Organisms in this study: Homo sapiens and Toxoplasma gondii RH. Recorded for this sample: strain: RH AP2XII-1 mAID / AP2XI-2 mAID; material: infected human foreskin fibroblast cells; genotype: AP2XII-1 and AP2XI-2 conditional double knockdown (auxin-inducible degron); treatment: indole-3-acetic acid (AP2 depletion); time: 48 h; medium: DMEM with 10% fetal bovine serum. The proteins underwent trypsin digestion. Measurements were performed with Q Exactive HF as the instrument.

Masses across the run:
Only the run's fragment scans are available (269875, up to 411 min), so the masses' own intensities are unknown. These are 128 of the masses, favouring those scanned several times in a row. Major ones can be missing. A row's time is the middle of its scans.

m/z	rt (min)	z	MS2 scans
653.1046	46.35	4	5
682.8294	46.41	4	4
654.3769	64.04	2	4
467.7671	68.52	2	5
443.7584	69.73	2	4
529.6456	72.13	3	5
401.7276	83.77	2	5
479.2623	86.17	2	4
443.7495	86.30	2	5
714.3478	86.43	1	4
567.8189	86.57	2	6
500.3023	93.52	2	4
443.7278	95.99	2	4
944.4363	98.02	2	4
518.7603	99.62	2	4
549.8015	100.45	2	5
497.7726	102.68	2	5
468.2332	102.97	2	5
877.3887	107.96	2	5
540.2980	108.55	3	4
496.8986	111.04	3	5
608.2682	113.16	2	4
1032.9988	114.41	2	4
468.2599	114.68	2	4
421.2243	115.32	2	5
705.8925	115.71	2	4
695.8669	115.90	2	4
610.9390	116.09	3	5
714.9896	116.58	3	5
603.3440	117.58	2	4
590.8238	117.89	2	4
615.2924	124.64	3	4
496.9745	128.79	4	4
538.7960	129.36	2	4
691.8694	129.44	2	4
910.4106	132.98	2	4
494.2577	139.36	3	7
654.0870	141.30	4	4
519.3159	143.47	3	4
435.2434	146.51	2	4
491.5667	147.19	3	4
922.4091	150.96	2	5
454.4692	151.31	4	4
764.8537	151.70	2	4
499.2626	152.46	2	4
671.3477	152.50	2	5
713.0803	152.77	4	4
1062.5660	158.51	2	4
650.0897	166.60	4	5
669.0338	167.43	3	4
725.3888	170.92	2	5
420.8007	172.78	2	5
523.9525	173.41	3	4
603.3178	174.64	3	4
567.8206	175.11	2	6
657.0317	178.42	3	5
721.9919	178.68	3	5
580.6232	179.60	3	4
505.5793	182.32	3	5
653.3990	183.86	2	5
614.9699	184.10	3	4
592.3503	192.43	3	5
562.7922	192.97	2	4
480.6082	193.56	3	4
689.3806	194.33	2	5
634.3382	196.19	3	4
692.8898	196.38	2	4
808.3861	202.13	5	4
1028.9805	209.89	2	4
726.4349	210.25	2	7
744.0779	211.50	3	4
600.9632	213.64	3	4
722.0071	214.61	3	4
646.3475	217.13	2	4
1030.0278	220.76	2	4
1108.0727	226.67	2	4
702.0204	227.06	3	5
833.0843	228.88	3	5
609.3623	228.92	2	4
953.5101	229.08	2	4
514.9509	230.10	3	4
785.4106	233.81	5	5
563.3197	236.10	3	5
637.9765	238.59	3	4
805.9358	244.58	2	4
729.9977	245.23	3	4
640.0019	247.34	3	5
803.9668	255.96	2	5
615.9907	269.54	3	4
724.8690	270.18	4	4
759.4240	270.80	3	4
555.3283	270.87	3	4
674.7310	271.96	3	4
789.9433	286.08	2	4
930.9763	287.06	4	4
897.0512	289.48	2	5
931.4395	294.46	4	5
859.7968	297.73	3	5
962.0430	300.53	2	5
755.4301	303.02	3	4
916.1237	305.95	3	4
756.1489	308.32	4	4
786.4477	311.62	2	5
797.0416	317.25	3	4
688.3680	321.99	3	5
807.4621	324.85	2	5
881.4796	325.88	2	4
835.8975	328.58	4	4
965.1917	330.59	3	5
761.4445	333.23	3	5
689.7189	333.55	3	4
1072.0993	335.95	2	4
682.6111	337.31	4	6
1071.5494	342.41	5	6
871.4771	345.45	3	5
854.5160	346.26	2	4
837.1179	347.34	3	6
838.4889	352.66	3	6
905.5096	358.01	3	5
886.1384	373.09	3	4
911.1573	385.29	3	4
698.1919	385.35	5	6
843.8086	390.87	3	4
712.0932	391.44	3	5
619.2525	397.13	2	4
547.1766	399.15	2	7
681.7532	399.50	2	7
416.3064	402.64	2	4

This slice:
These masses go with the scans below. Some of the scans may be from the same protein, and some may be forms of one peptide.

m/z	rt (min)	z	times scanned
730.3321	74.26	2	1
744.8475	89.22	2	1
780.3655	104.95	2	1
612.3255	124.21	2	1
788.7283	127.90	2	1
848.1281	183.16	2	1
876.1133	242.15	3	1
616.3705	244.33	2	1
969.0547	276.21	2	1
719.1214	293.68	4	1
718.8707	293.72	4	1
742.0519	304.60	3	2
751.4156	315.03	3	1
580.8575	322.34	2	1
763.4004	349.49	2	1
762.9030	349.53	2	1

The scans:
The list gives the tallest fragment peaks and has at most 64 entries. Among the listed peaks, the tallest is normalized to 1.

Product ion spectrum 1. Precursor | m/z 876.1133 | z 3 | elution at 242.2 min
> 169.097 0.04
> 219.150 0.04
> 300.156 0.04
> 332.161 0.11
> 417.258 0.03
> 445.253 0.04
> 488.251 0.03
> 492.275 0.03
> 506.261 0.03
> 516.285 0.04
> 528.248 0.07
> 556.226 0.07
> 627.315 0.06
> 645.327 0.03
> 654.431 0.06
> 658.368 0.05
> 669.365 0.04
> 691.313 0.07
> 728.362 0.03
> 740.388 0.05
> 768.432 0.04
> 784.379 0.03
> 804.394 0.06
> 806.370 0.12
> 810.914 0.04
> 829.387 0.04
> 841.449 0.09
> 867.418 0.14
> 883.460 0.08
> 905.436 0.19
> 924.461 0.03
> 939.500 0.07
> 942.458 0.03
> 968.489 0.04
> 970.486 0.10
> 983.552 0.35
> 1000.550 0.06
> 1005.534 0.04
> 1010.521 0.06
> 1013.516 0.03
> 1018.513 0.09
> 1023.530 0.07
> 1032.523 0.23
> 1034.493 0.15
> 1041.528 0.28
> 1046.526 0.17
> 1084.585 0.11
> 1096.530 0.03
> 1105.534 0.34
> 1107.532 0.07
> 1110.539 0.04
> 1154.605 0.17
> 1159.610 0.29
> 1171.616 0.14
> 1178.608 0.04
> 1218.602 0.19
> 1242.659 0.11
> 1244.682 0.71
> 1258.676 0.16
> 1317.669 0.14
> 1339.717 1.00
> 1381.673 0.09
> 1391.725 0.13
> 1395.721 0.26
Top candidate: VFNTTPDDLDLHVIYDVSHNIAK
How sure: fairly high, 90%
Source protein: RNA-splicing ligase RtcB homolog (RTCB, Q9Y3I0, Homo sapiens)
Fragment matches: {"a2": 219.150, "y6": 669.365, "y7": 768.432, "y8": 883.460, "b17-H2O++": 970.486, "y18-H2O++": 1023.530, "y18++": 1032.523, "y9": 1046.526, "y10": 1159.610, "y11": 1258.676, "y12": 1395.721}
Another precursor seems to contribute: SIPAYLAETLYYAM[+15.9949]K, 2+, precursor 875.44. Ions: y4 528.248, y5 691.313, y6 804.394, y7 905.436, y10 1218.602, y11 1381.673

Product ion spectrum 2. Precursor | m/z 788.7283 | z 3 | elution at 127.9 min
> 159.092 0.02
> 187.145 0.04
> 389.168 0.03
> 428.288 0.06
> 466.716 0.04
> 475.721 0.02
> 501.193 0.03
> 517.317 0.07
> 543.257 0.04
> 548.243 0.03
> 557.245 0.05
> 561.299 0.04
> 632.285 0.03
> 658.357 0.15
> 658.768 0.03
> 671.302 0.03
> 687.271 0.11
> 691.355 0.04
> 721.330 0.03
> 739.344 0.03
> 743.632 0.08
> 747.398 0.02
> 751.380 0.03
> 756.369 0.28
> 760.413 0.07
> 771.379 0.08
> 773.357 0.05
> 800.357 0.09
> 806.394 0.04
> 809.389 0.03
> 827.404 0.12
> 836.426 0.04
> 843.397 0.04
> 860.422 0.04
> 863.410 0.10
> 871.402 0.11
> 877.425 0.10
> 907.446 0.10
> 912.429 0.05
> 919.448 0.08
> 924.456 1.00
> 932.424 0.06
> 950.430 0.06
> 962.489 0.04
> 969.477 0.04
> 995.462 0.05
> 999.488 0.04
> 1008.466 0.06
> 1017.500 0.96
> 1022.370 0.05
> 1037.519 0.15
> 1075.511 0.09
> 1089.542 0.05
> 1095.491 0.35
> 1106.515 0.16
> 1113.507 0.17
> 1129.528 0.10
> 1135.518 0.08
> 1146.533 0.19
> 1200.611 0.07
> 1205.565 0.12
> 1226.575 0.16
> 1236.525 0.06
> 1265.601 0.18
Top candidate: TLPSQSPSHAASYLPAPSFSYR
How sure: fairly high, 90%
Source protein: Myb family DNA-binding domain-containing protein (TGVEG_321450, V4Z6J3, Toxoplasma gondii)
Fragment matches: {"a2": 187.145, "y6-NH3": 739.344, "y6": 756.369, "y7-H2O": 809.389, "y7": 827.404, "y17++": 919.448, "y8": 924.456, "y20++": 1075.511, "y10": 1200.611}

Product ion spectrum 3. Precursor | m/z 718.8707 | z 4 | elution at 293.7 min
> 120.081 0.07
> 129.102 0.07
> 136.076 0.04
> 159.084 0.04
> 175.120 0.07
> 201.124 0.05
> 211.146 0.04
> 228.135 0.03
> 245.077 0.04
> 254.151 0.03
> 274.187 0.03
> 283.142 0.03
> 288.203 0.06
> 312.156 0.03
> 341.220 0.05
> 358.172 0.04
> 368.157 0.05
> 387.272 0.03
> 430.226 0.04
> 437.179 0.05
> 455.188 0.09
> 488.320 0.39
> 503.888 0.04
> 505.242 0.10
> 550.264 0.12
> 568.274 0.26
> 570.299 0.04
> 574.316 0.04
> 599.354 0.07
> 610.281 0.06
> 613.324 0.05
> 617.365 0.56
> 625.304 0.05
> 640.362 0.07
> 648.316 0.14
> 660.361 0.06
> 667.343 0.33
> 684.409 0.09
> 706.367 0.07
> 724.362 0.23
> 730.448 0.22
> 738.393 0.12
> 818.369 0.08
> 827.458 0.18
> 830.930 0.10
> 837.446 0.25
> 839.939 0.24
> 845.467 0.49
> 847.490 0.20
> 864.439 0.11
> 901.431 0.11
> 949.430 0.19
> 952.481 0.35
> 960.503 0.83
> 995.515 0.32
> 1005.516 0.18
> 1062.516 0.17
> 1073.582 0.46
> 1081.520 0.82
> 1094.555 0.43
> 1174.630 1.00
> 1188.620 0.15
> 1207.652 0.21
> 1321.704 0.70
Top candidate: TEHSIVGLDELGGDKFTLDDLETVLR
How sure: high, 99%
Source protein: Thioredoxin domain-containing protein (BN1205_069940, B9Q3F6, Toxoplasma gondii)
Fragment matches: {"imm. F": 120.081, "y1": 175.120, "int SI": 201.124, "int LGG": 228.135, "int DE": 245.077, "y2": 288.203, "int GGDK": 358.172, "b3": 368.157, "y3": 387.272, "b4-H2O": 437.179, "b4": 455.188, "y4": 488.320, "b5-H2O": 550.264, "b5": 568.274, "y5-H2O": 599.354, "y5": 617.365, "b6": 667.343, "b7": 724.362, "y6": 730.448, "y7-H2O": 827.458, "y15-H2O++": 830.930, "b8": 837.446, "y15++": 839.939, "y7": 845.467, "b9": 952.481, "y8": 960.503, "y9": 1073.582, "b10": 1081.520, "y20-H2O++": 1094.555, "y10": 1174.630, "y11": 1321.704}

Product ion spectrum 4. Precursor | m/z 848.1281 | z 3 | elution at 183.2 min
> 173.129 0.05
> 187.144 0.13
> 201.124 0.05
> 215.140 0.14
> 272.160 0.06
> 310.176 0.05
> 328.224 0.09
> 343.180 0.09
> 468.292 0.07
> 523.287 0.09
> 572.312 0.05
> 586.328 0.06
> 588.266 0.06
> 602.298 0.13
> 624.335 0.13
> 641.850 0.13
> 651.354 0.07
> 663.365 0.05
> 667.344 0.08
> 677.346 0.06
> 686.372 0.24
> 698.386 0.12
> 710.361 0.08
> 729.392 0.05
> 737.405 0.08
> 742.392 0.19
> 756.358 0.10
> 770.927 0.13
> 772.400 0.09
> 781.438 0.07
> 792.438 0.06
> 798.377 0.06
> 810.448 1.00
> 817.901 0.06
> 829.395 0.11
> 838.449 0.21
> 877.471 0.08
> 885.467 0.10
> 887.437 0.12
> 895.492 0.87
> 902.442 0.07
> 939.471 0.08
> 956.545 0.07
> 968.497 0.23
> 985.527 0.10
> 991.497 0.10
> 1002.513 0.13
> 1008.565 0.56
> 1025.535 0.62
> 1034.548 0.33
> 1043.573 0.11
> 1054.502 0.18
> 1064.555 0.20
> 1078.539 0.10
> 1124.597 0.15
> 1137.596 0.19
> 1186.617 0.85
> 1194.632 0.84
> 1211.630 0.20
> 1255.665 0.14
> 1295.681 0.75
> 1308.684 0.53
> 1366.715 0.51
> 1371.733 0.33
Top candidate: SLAAASASGLVLEGKPSPEC[+57.0215]LATLAK via the M+1 peak
How sure: low, 50%
Alternatives: none of these (low, 50%)
Source protein: Myb family DNA-binding domain-containing protein (TGVEG_321450, V4Z6J3, Toxoplasma gondii), if the peptide is right
Fragment matches: {"a2": 173.129, "b2": 201.124, "b3": 272.160, "b7": 572.312, "y13++": 686.372, "b18-NH3++": 810.448, "y19++": 985.527, "y9": 1002.513, "y21++": 1064.555, "y11": 1186.617, "y13": 1371.733}

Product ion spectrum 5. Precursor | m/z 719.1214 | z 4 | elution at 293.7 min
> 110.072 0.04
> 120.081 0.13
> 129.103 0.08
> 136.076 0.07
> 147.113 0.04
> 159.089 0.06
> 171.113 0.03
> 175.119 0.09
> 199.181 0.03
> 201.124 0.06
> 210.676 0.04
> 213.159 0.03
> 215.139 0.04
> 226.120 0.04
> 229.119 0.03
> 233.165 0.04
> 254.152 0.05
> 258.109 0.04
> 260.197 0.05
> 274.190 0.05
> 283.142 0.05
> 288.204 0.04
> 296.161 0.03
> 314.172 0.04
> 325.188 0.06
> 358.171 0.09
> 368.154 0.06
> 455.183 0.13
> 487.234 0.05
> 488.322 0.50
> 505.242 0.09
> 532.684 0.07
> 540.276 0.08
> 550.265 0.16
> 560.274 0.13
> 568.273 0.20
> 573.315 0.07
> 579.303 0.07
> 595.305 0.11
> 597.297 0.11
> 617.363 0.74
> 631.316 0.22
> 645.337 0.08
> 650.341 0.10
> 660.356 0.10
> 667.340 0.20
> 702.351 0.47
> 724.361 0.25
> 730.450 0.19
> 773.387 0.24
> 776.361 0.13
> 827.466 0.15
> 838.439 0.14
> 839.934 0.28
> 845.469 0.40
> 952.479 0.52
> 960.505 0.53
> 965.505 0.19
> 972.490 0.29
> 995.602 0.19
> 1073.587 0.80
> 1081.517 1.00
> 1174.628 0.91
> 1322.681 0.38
Top candidate: TEHSIVGLDELGGDKFTLDDLETVLR via the M+1 peak
How sure: high, 99%
Source protein: Thioredoxin domain-containing protein (BN1205_069940, B9Q3F6, Toxoplasma gondii)
Fragment matches: {"imm. H": 110.072, "imm. F": 120.081, "int GL": 171.113, "y1": 175.119, "int SI": 201.124, "int IV": 213.159, "int TL": 215.139, "int LD": 229.119, "y2": 288.204, "int GGDK": 358.171, "b3": 368.154, "b4": 455.183, "y4": 488.322, "a5": 540.276, "b5-H2O": 550.265, "b5": 568.273, "y10-NH3++": 579.303, "y5": 617.363, "b6": 667.340, "b7": 724.361, "y6": 730.450, "y7-H2O": 827.466, "y15++": 839.934, "y7": 845.469, "b9": 952.479, "y8": 960.505, "y9": 1073.587, "b10": 1081.517, "y10": 1174.628}

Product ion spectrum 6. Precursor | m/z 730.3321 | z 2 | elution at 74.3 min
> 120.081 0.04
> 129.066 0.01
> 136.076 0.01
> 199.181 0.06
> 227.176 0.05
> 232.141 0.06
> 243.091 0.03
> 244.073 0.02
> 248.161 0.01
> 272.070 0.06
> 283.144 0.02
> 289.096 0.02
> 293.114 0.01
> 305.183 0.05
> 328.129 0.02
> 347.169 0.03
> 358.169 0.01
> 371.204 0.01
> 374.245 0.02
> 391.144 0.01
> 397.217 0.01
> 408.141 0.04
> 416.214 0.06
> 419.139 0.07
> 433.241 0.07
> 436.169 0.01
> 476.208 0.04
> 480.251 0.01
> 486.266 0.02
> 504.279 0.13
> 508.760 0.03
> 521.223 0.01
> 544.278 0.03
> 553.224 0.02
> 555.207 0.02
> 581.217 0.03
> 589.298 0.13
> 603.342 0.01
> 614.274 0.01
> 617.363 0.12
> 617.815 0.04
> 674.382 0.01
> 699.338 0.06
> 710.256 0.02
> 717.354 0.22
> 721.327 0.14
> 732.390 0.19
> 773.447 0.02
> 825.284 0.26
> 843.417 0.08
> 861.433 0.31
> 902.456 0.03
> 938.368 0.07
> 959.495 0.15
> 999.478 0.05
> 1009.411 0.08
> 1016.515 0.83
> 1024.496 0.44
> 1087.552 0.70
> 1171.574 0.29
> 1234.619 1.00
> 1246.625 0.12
Top candidate: QC[+57.0215]FYEDIAQGTK
How sure: high, 99%
Source protein: Transmembrane emp24 domain-containing protein 7 (TMED7, Q9Y3B3, Homo sapiens) (or a close relative)
Fragment matches: {"imm. F": 120.081, "imm. Y": 136.076, "y2": 248.161, "b2-NH3": 272.070, "b2": 289.096, "y3": 305.183, "int YED": 408.141, "y4-NH3": 416.214, "b3-NH3": 419.139, "y4": 433.241, "b3": 436.169, "y5-H2O": 486.266, "y5": 504.279, "int YEDI": 521.223, "int FYED": 555.207, "b4-H2O": 581.217, "y6": 617.363, "b5-H2O": 710.256, "precursor-H2O++": 721.327, "y7": 732.390, "b6-H2O": 825.284, "y8-H2O": 843.417, "y8": 861.433, "b7-H2O": 938.368, "b8-H2O": 1009.411, "y9": 1024.496, "y10": 1171.574}

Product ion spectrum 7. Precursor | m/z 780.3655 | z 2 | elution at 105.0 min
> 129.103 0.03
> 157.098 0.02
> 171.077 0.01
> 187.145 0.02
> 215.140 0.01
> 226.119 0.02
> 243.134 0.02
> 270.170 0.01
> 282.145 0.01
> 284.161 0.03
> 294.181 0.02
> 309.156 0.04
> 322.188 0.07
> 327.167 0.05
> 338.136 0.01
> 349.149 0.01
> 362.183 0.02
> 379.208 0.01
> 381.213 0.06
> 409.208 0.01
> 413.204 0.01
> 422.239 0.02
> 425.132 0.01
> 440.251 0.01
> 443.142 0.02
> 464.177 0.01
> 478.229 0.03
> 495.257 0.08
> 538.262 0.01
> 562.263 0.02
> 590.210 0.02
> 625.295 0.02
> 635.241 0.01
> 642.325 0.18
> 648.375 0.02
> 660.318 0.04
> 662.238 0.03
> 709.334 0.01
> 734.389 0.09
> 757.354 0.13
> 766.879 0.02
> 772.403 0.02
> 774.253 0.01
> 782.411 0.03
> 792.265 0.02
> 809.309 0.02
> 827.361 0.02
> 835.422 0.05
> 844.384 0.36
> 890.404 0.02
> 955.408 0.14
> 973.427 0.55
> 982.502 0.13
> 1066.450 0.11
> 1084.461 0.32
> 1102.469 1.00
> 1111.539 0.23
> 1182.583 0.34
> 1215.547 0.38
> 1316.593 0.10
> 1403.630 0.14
Top candidate: GVSTLEESDFNSFK
How sure: high, 99%
Source protein: Putative transmembrane protein (BN1205_036010, B6KGA7, Toxoplasma gondii)
Fragment matches: {"a2": 129.103, "b2": 157.098, "int TL-CO": 187.145, "int TL": 215.140, "b3-H2O": 226.119, "int LE": 243.134, "y2": 294.181, "b4-H2O": 327.167, "int FNS": 349.149, "y3": 381.213, "b5-H2O": 440.251, "int SDFN": 464.177, "y4-NH3": 478.229, "y4": 495.257, "y5-NH3": 625.295, "y5": 642.325, "y6": 757.354, "y7-NH3": 827.361, "y7": 844.384, "y8-H2O": 955.408, "y8": 973.427, "y9-H2O": 1084.461, "y9": 1102.469, "y10": 1215.547, "y11": 1316.593, "y12": 1403.630}
Another precursor seems to contribute: QIHAEFTPVTDFR, 2+, precursor 780.90. Ions: y2 322.188, b3 379.208, y4 538.262, y8 982.502, y9 1111.539, y10 1182.583

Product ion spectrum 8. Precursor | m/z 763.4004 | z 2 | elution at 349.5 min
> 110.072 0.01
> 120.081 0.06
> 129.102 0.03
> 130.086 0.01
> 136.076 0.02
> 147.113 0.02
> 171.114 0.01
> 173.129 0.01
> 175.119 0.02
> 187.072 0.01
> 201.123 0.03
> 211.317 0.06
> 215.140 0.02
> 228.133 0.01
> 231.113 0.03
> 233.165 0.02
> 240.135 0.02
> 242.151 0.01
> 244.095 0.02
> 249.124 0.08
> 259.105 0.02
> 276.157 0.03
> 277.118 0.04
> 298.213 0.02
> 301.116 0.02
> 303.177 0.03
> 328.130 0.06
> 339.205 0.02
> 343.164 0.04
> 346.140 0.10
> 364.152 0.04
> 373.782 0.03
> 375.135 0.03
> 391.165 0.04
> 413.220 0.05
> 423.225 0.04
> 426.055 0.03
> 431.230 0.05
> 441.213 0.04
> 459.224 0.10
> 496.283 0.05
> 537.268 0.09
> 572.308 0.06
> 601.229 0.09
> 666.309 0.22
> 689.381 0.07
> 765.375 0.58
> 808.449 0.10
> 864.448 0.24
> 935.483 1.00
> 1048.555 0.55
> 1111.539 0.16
Top candidate: EFSLLAVVENFEK via the M+1 peak
How sure: high, 99%
Source protein: Myb family DNA-binding domain-containing protein (TGVEG_321450, V4Z6J3, Toxoplasma gondii)
Fragment matches: {"imm. F": 120.081, "y1-H2O": 129.102, "y1-NH3": 130.086, "y1": 147.113, "int AV": 171.114, "int SL-CO": 173.129, "int SL": 201.123, "int EN": 244.095, "a2": 249.124, "b2-H2O": 259.105, "y2": 276.157, "b2": 277.118, "int LLA": 298.213, "b3-H2O": 346.140, "b3": 364.152, "y3": 423.225, "b4-H2O": 459.224, "y4": 537.268, "b5-H2O": 572.308, "y5": 666.309, "y12-H2O++": 689.381, "y6": 765.375, "y7": 864.448, "y8": 935.483, "y9": 1048.555}

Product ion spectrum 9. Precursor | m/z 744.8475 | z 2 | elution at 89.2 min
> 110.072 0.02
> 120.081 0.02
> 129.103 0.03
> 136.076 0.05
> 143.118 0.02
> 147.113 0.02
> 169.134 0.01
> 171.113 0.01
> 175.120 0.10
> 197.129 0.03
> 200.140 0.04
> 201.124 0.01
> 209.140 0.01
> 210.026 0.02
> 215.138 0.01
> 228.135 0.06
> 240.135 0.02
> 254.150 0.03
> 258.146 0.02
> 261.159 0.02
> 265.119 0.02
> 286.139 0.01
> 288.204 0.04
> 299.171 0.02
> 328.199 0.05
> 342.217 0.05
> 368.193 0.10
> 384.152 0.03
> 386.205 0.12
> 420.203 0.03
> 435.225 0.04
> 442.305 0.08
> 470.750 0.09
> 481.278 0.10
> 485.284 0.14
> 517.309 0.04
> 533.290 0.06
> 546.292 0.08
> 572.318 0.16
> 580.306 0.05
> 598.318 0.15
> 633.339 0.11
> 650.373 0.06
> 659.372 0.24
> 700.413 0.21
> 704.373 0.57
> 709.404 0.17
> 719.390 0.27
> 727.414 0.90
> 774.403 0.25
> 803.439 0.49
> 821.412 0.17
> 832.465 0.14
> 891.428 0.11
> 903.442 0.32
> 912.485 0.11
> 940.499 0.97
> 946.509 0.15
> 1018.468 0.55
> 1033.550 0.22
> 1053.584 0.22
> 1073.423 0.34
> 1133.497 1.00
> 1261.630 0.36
Top candidate: AGGGLDDEDLEELR
How sure: high, 99%
Source protein: Thioredoxin domain-containing protein (BN1205_069940, B9Q3F6, Toxoplasma gondii)
Fragment matches: {"y1": 175.120, "int GGL": 228.135, "int GLD": 286.139, "y2": 288.204, "y4": 546.292, "y5": 659.372, "y6": 774.403, "y7": 903.442, "y8": 1018.468, "y9": 1133.497}
Another precursor seems to contribute: GIYTIHVASLGNSR, 2+, precursor 744.41. Ions: b2 171.113, b4 435.225, y7 704.373, y8 803.439, y9 940.499, y10 1053.584

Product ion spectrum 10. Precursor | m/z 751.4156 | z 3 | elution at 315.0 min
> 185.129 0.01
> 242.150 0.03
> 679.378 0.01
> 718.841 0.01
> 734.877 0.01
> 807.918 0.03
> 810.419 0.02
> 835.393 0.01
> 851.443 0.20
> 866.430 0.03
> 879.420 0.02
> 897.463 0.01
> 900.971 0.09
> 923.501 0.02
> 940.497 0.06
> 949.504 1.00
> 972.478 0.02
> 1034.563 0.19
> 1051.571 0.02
Top candidate: ALGLPVSDVVQAISIAEREER
How sure: fairly high, 90%
Source protein: Myb family DNA-binding domain-containing protein (TGVEG_321450, V4Z6J3, Toxoplasma gondii)
Fragment matches: {"b2": 185.129, "b3": 242.150, "y15++": 851.443, "y16++": 900.971, "y17-H2O++": 940.497, "y17++": 949.504, "y8-NH3": 972.478, "y19++": 1034.563}

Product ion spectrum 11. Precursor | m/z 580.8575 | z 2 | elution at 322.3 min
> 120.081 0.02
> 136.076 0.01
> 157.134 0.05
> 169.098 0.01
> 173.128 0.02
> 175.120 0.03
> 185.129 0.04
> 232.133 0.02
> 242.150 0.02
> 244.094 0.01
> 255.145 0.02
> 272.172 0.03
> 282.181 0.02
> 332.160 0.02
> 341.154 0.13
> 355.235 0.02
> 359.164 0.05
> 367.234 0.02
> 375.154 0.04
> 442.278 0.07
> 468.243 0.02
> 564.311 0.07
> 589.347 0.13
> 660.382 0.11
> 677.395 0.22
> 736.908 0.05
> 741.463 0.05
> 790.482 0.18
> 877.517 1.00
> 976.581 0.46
Top candidate: ALVSLLEFLR
How sure: high, 99%
Source protein: Myb family DNA-binding domain-containing protein (TGVEG_321450, V4Z6J3, Toxoplasma gondii)
Fragment matches: {"imm. F": 120.081, "a2": 157.134, "y1": 175.120, "b2": 185.129, "y4": 564.311, "y5-NH3": 660.382, "y5": 677.395, "y6": 790.482, "y7": 877.517, "y8": 976.581}

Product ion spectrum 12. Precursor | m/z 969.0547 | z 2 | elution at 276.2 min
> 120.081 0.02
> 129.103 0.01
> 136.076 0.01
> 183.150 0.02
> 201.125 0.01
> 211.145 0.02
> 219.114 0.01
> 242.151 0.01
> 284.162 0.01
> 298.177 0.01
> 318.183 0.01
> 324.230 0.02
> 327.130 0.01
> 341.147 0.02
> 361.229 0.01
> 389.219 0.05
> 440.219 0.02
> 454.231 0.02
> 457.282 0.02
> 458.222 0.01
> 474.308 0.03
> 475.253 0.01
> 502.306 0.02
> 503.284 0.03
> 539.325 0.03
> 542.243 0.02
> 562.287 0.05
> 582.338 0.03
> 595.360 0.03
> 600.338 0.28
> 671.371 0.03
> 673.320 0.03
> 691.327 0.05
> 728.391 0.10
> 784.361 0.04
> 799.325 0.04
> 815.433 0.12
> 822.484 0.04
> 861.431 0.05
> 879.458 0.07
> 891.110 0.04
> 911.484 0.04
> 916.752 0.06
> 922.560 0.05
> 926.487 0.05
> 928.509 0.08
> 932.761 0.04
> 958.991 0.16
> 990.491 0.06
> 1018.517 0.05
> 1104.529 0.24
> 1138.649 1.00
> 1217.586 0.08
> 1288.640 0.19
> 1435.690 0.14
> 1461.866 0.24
Top candidate: TSLSSPLLPLLSGAPGADLK
How sure: fairly high, 90%
Source protein: Myb family DNA-binding domain-containing protein (TGVEG_321450, V4Z6J3, Toxoplasma gondii)
Fragment matches: {"y1-H2O": 129.103, "int PL-CO": 183.150, "int SL": 201.125, "int PL": 211.145, "b3-H2O": 284.162, "int SPL": 298.177, "int PLL": 324.230, "int PGAD": 341.147, "int PGADL": 454.231, "b5-H2O": 458.222, "y5": 503.284, "y6": 600.338, "y7": 671.371, "y8": 728.391, "y9": 815.433, "y10-NH3": 911.484, "y10": 928.509, "y12": 1138.649, "y15": 1461.866}
Another precursor seems to contribute: FALGIFAINEAVESGDVGK, 2+, precursor 969.00. Ions: b2 219.114, b4 389.219, y5 475.253, b5 502.306, y6 562.287, y7 691.327, y9 861.431, y13 1288.640

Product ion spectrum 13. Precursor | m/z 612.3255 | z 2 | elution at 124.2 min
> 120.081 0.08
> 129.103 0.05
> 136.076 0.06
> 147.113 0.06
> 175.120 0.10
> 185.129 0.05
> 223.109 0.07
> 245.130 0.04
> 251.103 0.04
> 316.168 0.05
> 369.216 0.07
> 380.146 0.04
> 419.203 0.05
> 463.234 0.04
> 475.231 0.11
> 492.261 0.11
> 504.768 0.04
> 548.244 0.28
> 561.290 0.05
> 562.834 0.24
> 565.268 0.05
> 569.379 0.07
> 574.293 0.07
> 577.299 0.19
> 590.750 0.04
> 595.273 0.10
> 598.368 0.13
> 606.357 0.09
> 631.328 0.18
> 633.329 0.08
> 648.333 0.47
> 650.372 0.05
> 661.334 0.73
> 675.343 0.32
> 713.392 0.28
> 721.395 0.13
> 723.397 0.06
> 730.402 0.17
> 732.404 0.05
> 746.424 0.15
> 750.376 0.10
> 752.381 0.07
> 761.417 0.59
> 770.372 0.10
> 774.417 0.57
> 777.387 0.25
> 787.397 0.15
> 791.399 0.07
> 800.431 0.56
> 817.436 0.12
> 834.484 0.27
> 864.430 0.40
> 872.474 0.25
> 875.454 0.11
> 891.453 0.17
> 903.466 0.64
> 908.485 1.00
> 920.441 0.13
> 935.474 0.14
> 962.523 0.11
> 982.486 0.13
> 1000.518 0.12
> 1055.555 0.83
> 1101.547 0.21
Top candidate: APFFLATETAR
How sure: high, 99%
Source protein: Myb family DNA-binding domain-containing protein (TGVEG_321450, V4Z6J3, Toxoplasma gondii)
Fragment matches: {"imm. F": 120.081, "y1": 175.120, "b3": 316.168, "b4": 463.234, "y5": 577.299, "y6": 648.333, "y7": 761.417, "y8-NH3": 891.453, "y8": 908.485, "y9": 1055.555}
Another precursor seems to contribute: RFDEILEASDGIM[+15.9949]VAR, 3+, precursor 613.31. Ions: b3 419.203, y4 492.261, b4 548.244, b5 661.334, b6 774.417, y8 864.430

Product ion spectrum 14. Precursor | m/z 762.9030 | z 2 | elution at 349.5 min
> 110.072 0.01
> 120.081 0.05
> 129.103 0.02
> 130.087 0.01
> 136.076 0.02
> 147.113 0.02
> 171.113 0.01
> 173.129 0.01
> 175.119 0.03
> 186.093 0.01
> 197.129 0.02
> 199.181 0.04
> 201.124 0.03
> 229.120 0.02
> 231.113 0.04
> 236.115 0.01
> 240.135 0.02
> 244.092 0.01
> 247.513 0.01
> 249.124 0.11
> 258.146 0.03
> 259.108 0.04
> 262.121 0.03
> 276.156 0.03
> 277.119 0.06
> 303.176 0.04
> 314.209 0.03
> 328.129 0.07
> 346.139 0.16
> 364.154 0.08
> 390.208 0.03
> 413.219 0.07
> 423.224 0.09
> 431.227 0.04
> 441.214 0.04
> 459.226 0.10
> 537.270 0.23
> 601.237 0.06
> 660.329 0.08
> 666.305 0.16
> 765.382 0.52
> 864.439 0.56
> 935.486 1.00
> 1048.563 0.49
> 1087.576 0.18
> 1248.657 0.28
Top candidate: EFSLLAVVENFEK
How sure: high, 99%
Source protein: Myb family DNA-binding domain-containing protein (TGVEG_321450, V4Z6J3, Toxoplasma gondii)
Fragment matches: {"imm. F": 120.081, "y1-H2O": 129.103, "y1-NH3": 130.087, "y1": 147.113, "int AV": 171.113, "int SL-CO": 173.129, "int SL": 201.124, "int VE": 229.120, "int EN": 244.092, "a2": 249.124, "y2-H2O": 258.146, "b2-H2O": 259.108, "int NF": 262.121, "y2": 276.156, "b2": 277.119, "int SLL": 314.209, "b3-H2O": 346.139, "b3": 364.154, "y3": 423.224, "b4-H2O": 459.226, "y4": 537.270, "y5": 666.305, "y6": 765.382, "y7": 864.439, "y8": 935.486, "y9": 1048.563}

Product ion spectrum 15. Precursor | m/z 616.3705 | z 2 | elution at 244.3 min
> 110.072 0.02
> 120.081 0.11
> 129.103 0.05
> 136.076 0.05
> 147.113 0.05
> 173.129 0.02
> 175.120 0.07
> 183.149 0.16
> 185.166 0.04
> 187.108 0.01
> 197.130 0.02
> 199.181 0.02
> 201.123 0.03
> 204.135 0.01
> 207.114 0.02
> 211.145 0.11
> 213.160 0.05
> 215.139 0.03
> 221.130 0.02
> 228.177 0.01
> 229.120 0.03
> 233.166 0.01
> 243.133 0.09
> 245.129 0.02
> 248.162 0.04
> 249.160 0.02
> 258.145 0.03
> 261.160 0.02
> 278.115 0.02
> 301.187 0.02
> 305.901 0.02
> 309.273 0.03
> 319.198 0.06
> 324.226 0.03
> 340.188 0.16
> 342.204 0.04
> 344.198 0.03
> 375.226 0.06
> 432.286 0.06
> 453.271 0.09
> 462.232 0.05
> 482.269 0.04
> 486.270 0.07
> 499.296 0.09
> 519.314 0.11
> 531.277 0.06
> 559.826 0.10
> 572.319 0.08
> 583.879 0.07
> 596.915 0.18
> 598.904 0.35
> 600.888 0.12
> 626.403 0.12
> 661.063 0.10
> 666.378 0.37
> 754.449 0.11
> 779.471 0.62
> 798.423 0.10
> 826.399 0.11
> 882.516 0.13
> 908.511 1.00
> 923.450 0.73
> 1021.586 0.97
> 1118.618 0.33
Top candidate: LPLELFSLATK
How sure: high, 99%
Source protein: Myb family DNA-binding domain-containing protein (TGVEG_321450, V4Z6J3, Toxoplasma gondii)
Fragment matches: {"imm. F": 120.081, "y1-H2O": 129.103, "y1": 147.113, "int SL-CO": 173.129, "a2": 183.149, "int SL": 201.123, "b2": 211.145, "int LE-CO": 215.139, "int LF-CO": 233.166, "int LE": 243.133, "y2": 248.162, "int LF": 261.160, "y3-H2O": 301.187, "y3": 319.198, "b3": 324.226, "int PLE": 340.188, "y4": 432.286, "b4": 453.271, "y5": 519.314, "y10++": 559.826, "y6": 666.378, "y7": 779.471, "y8": 908.511, "y9": 1021.586}

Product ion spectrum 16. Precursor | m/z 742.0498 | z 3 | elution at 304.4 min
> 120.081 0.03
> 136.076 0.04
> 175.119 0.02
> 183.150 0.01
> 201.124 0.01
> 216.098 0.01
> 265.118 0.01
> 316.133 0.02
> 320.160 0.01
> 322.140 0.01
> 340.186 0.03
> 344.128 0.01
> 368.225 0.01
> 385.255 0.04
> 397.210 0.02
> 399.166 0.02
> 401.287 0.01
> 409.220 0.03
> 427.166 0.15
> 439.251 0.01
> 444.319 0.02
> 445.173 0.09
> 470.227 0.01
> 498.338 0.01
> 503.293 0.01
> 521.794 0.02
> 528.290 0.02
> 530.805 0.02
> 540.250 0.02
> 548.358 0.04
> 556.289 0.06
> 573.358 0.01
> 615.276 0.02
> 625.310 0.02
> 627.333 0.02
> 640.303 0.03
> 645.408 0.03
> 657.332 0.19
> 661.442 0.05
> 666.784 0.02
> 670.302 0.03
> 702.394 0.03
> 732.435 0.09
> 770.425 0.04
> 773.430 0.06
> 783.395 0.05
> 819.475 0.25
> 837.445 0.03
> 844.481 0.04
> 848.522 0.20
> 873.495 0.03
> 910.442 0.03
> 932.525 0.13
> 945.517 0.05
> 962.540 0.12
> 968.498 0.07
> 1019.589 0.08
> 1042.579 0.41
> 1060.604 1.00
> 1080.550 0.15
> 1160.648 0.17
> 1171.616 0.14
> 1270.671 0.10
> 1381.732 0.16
Top candidate: SAHLFPSFC[+57.0215]GTSLSSFLPLR
How sure: fairly high, 90%
Source protein: Myb family DNA-binding domain-containing protein (TGVEG_321450, V4Z6J3, Toxoplasma gondii)
Fragment matches: {"imm. F": 120.081, "y1": 175.119, "y3-NH3": 368.225, "y3": 385.255, "b4": 409.220, "y4": 498.338, "a5": 528.290, "b5": 556.289, "y5": 645.408, "y6": 732.435, "y7": 819.475, "y9": 1019.589}

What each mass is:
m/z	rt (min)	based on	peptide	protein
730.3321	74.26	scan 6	QC[+57.0215]FYEDIAQGTK	TMED7 (or a close relative)
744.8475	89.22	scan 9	AGGGLDDEDLEELR	Thioredoxin domain-containing protein (B9Q3F6)
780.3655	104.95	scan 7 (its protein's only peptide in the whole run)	GVSTLEESDFNSFK	Putative transmembrane protein (B6KGA7) (rests on one peptide)
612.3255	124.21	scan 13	APFFLATETAR	Myb family DNA-binding domain-containing protein (V4Z6J3)
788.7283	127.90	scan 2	TLPSQSPSHAASYLPAPSFSYR	Myb family DNA-binding domain-containing protein (V4Z6J3)
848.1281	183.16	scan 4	SLAAASASGLVLEGKPSPEC[+57.0215]LATLAK via the M+1 peak (uncertain)	Myb family DNA-binding domain-containing protein (V4Z6J3), if the peptide is right
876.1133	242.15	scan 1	VFNTTPDDLDLHVIYDVSHNIAK	RTCB
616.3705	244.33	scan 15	LPLELFSLATK	Myb family DNA-binding domain-containing protein (V4Z6J3)
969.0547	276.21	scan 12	TSLSSPLLPLLSGAPGADLK	Myb family DNA-binding domain-containing protein (V4Z6J3)
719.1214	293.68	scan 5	TEHSIVGLDELGGDKFTLDDLETVLR via the M+1 peak	Thioredoxin domain-containing protein (B9Q3F6)
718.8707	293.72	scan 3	TEHSIVGLDELGGDKFTLDDLETVLR	Thioredoxin domain-containing protein (B9Q3F6)
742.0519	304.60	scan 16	SAHLFPSFC[+57.0215]GTSLSSFLPLR	Myb family DNA-binding domain-containing protein (V4Z6J3)
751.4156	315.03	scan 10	ALGLPVSDVVQAISIAEREER	Myb family DNA-binding domain-containing protein (V4Z6J3)
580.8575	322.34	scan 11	ALVSLLEFLR	Myb family DNA-binding domain-containing protein (V4Z6J3)
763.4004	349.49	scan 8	EFSLLAVVENFEK via the M+1 peak	Myb family DNA-binding domain-containing protein (V4Z6J3)
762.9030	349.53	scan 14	EFSLLAVVENFEK	Myb family DNA-binding domain-containing protein (V4Z6J3)

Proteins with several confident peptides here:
- Scans 2, 8, 10, 11, 12, 13, 14, 15 and 16: 8 peptides of Myb family DNA-binding domain-containing protein (TGVEG_321450, V4Z6J3, Toxoplasma gondii). These scans cover residues 680-699, 1211-1221, 1331-1340, 1943-1963, 2054-2064, 2180-2192, 2696-2717 and 3032-3051 of its 4221 residues. Scan 4 may belong here too.
- Scans 3, 5 and 9: 2 peptides of Thioredoxin domain-containing protein (BN1205_069940, B9Q3F6, Toxoplasma gondii). These scans cover residues 45-58 and 164-189 of its 198 residues.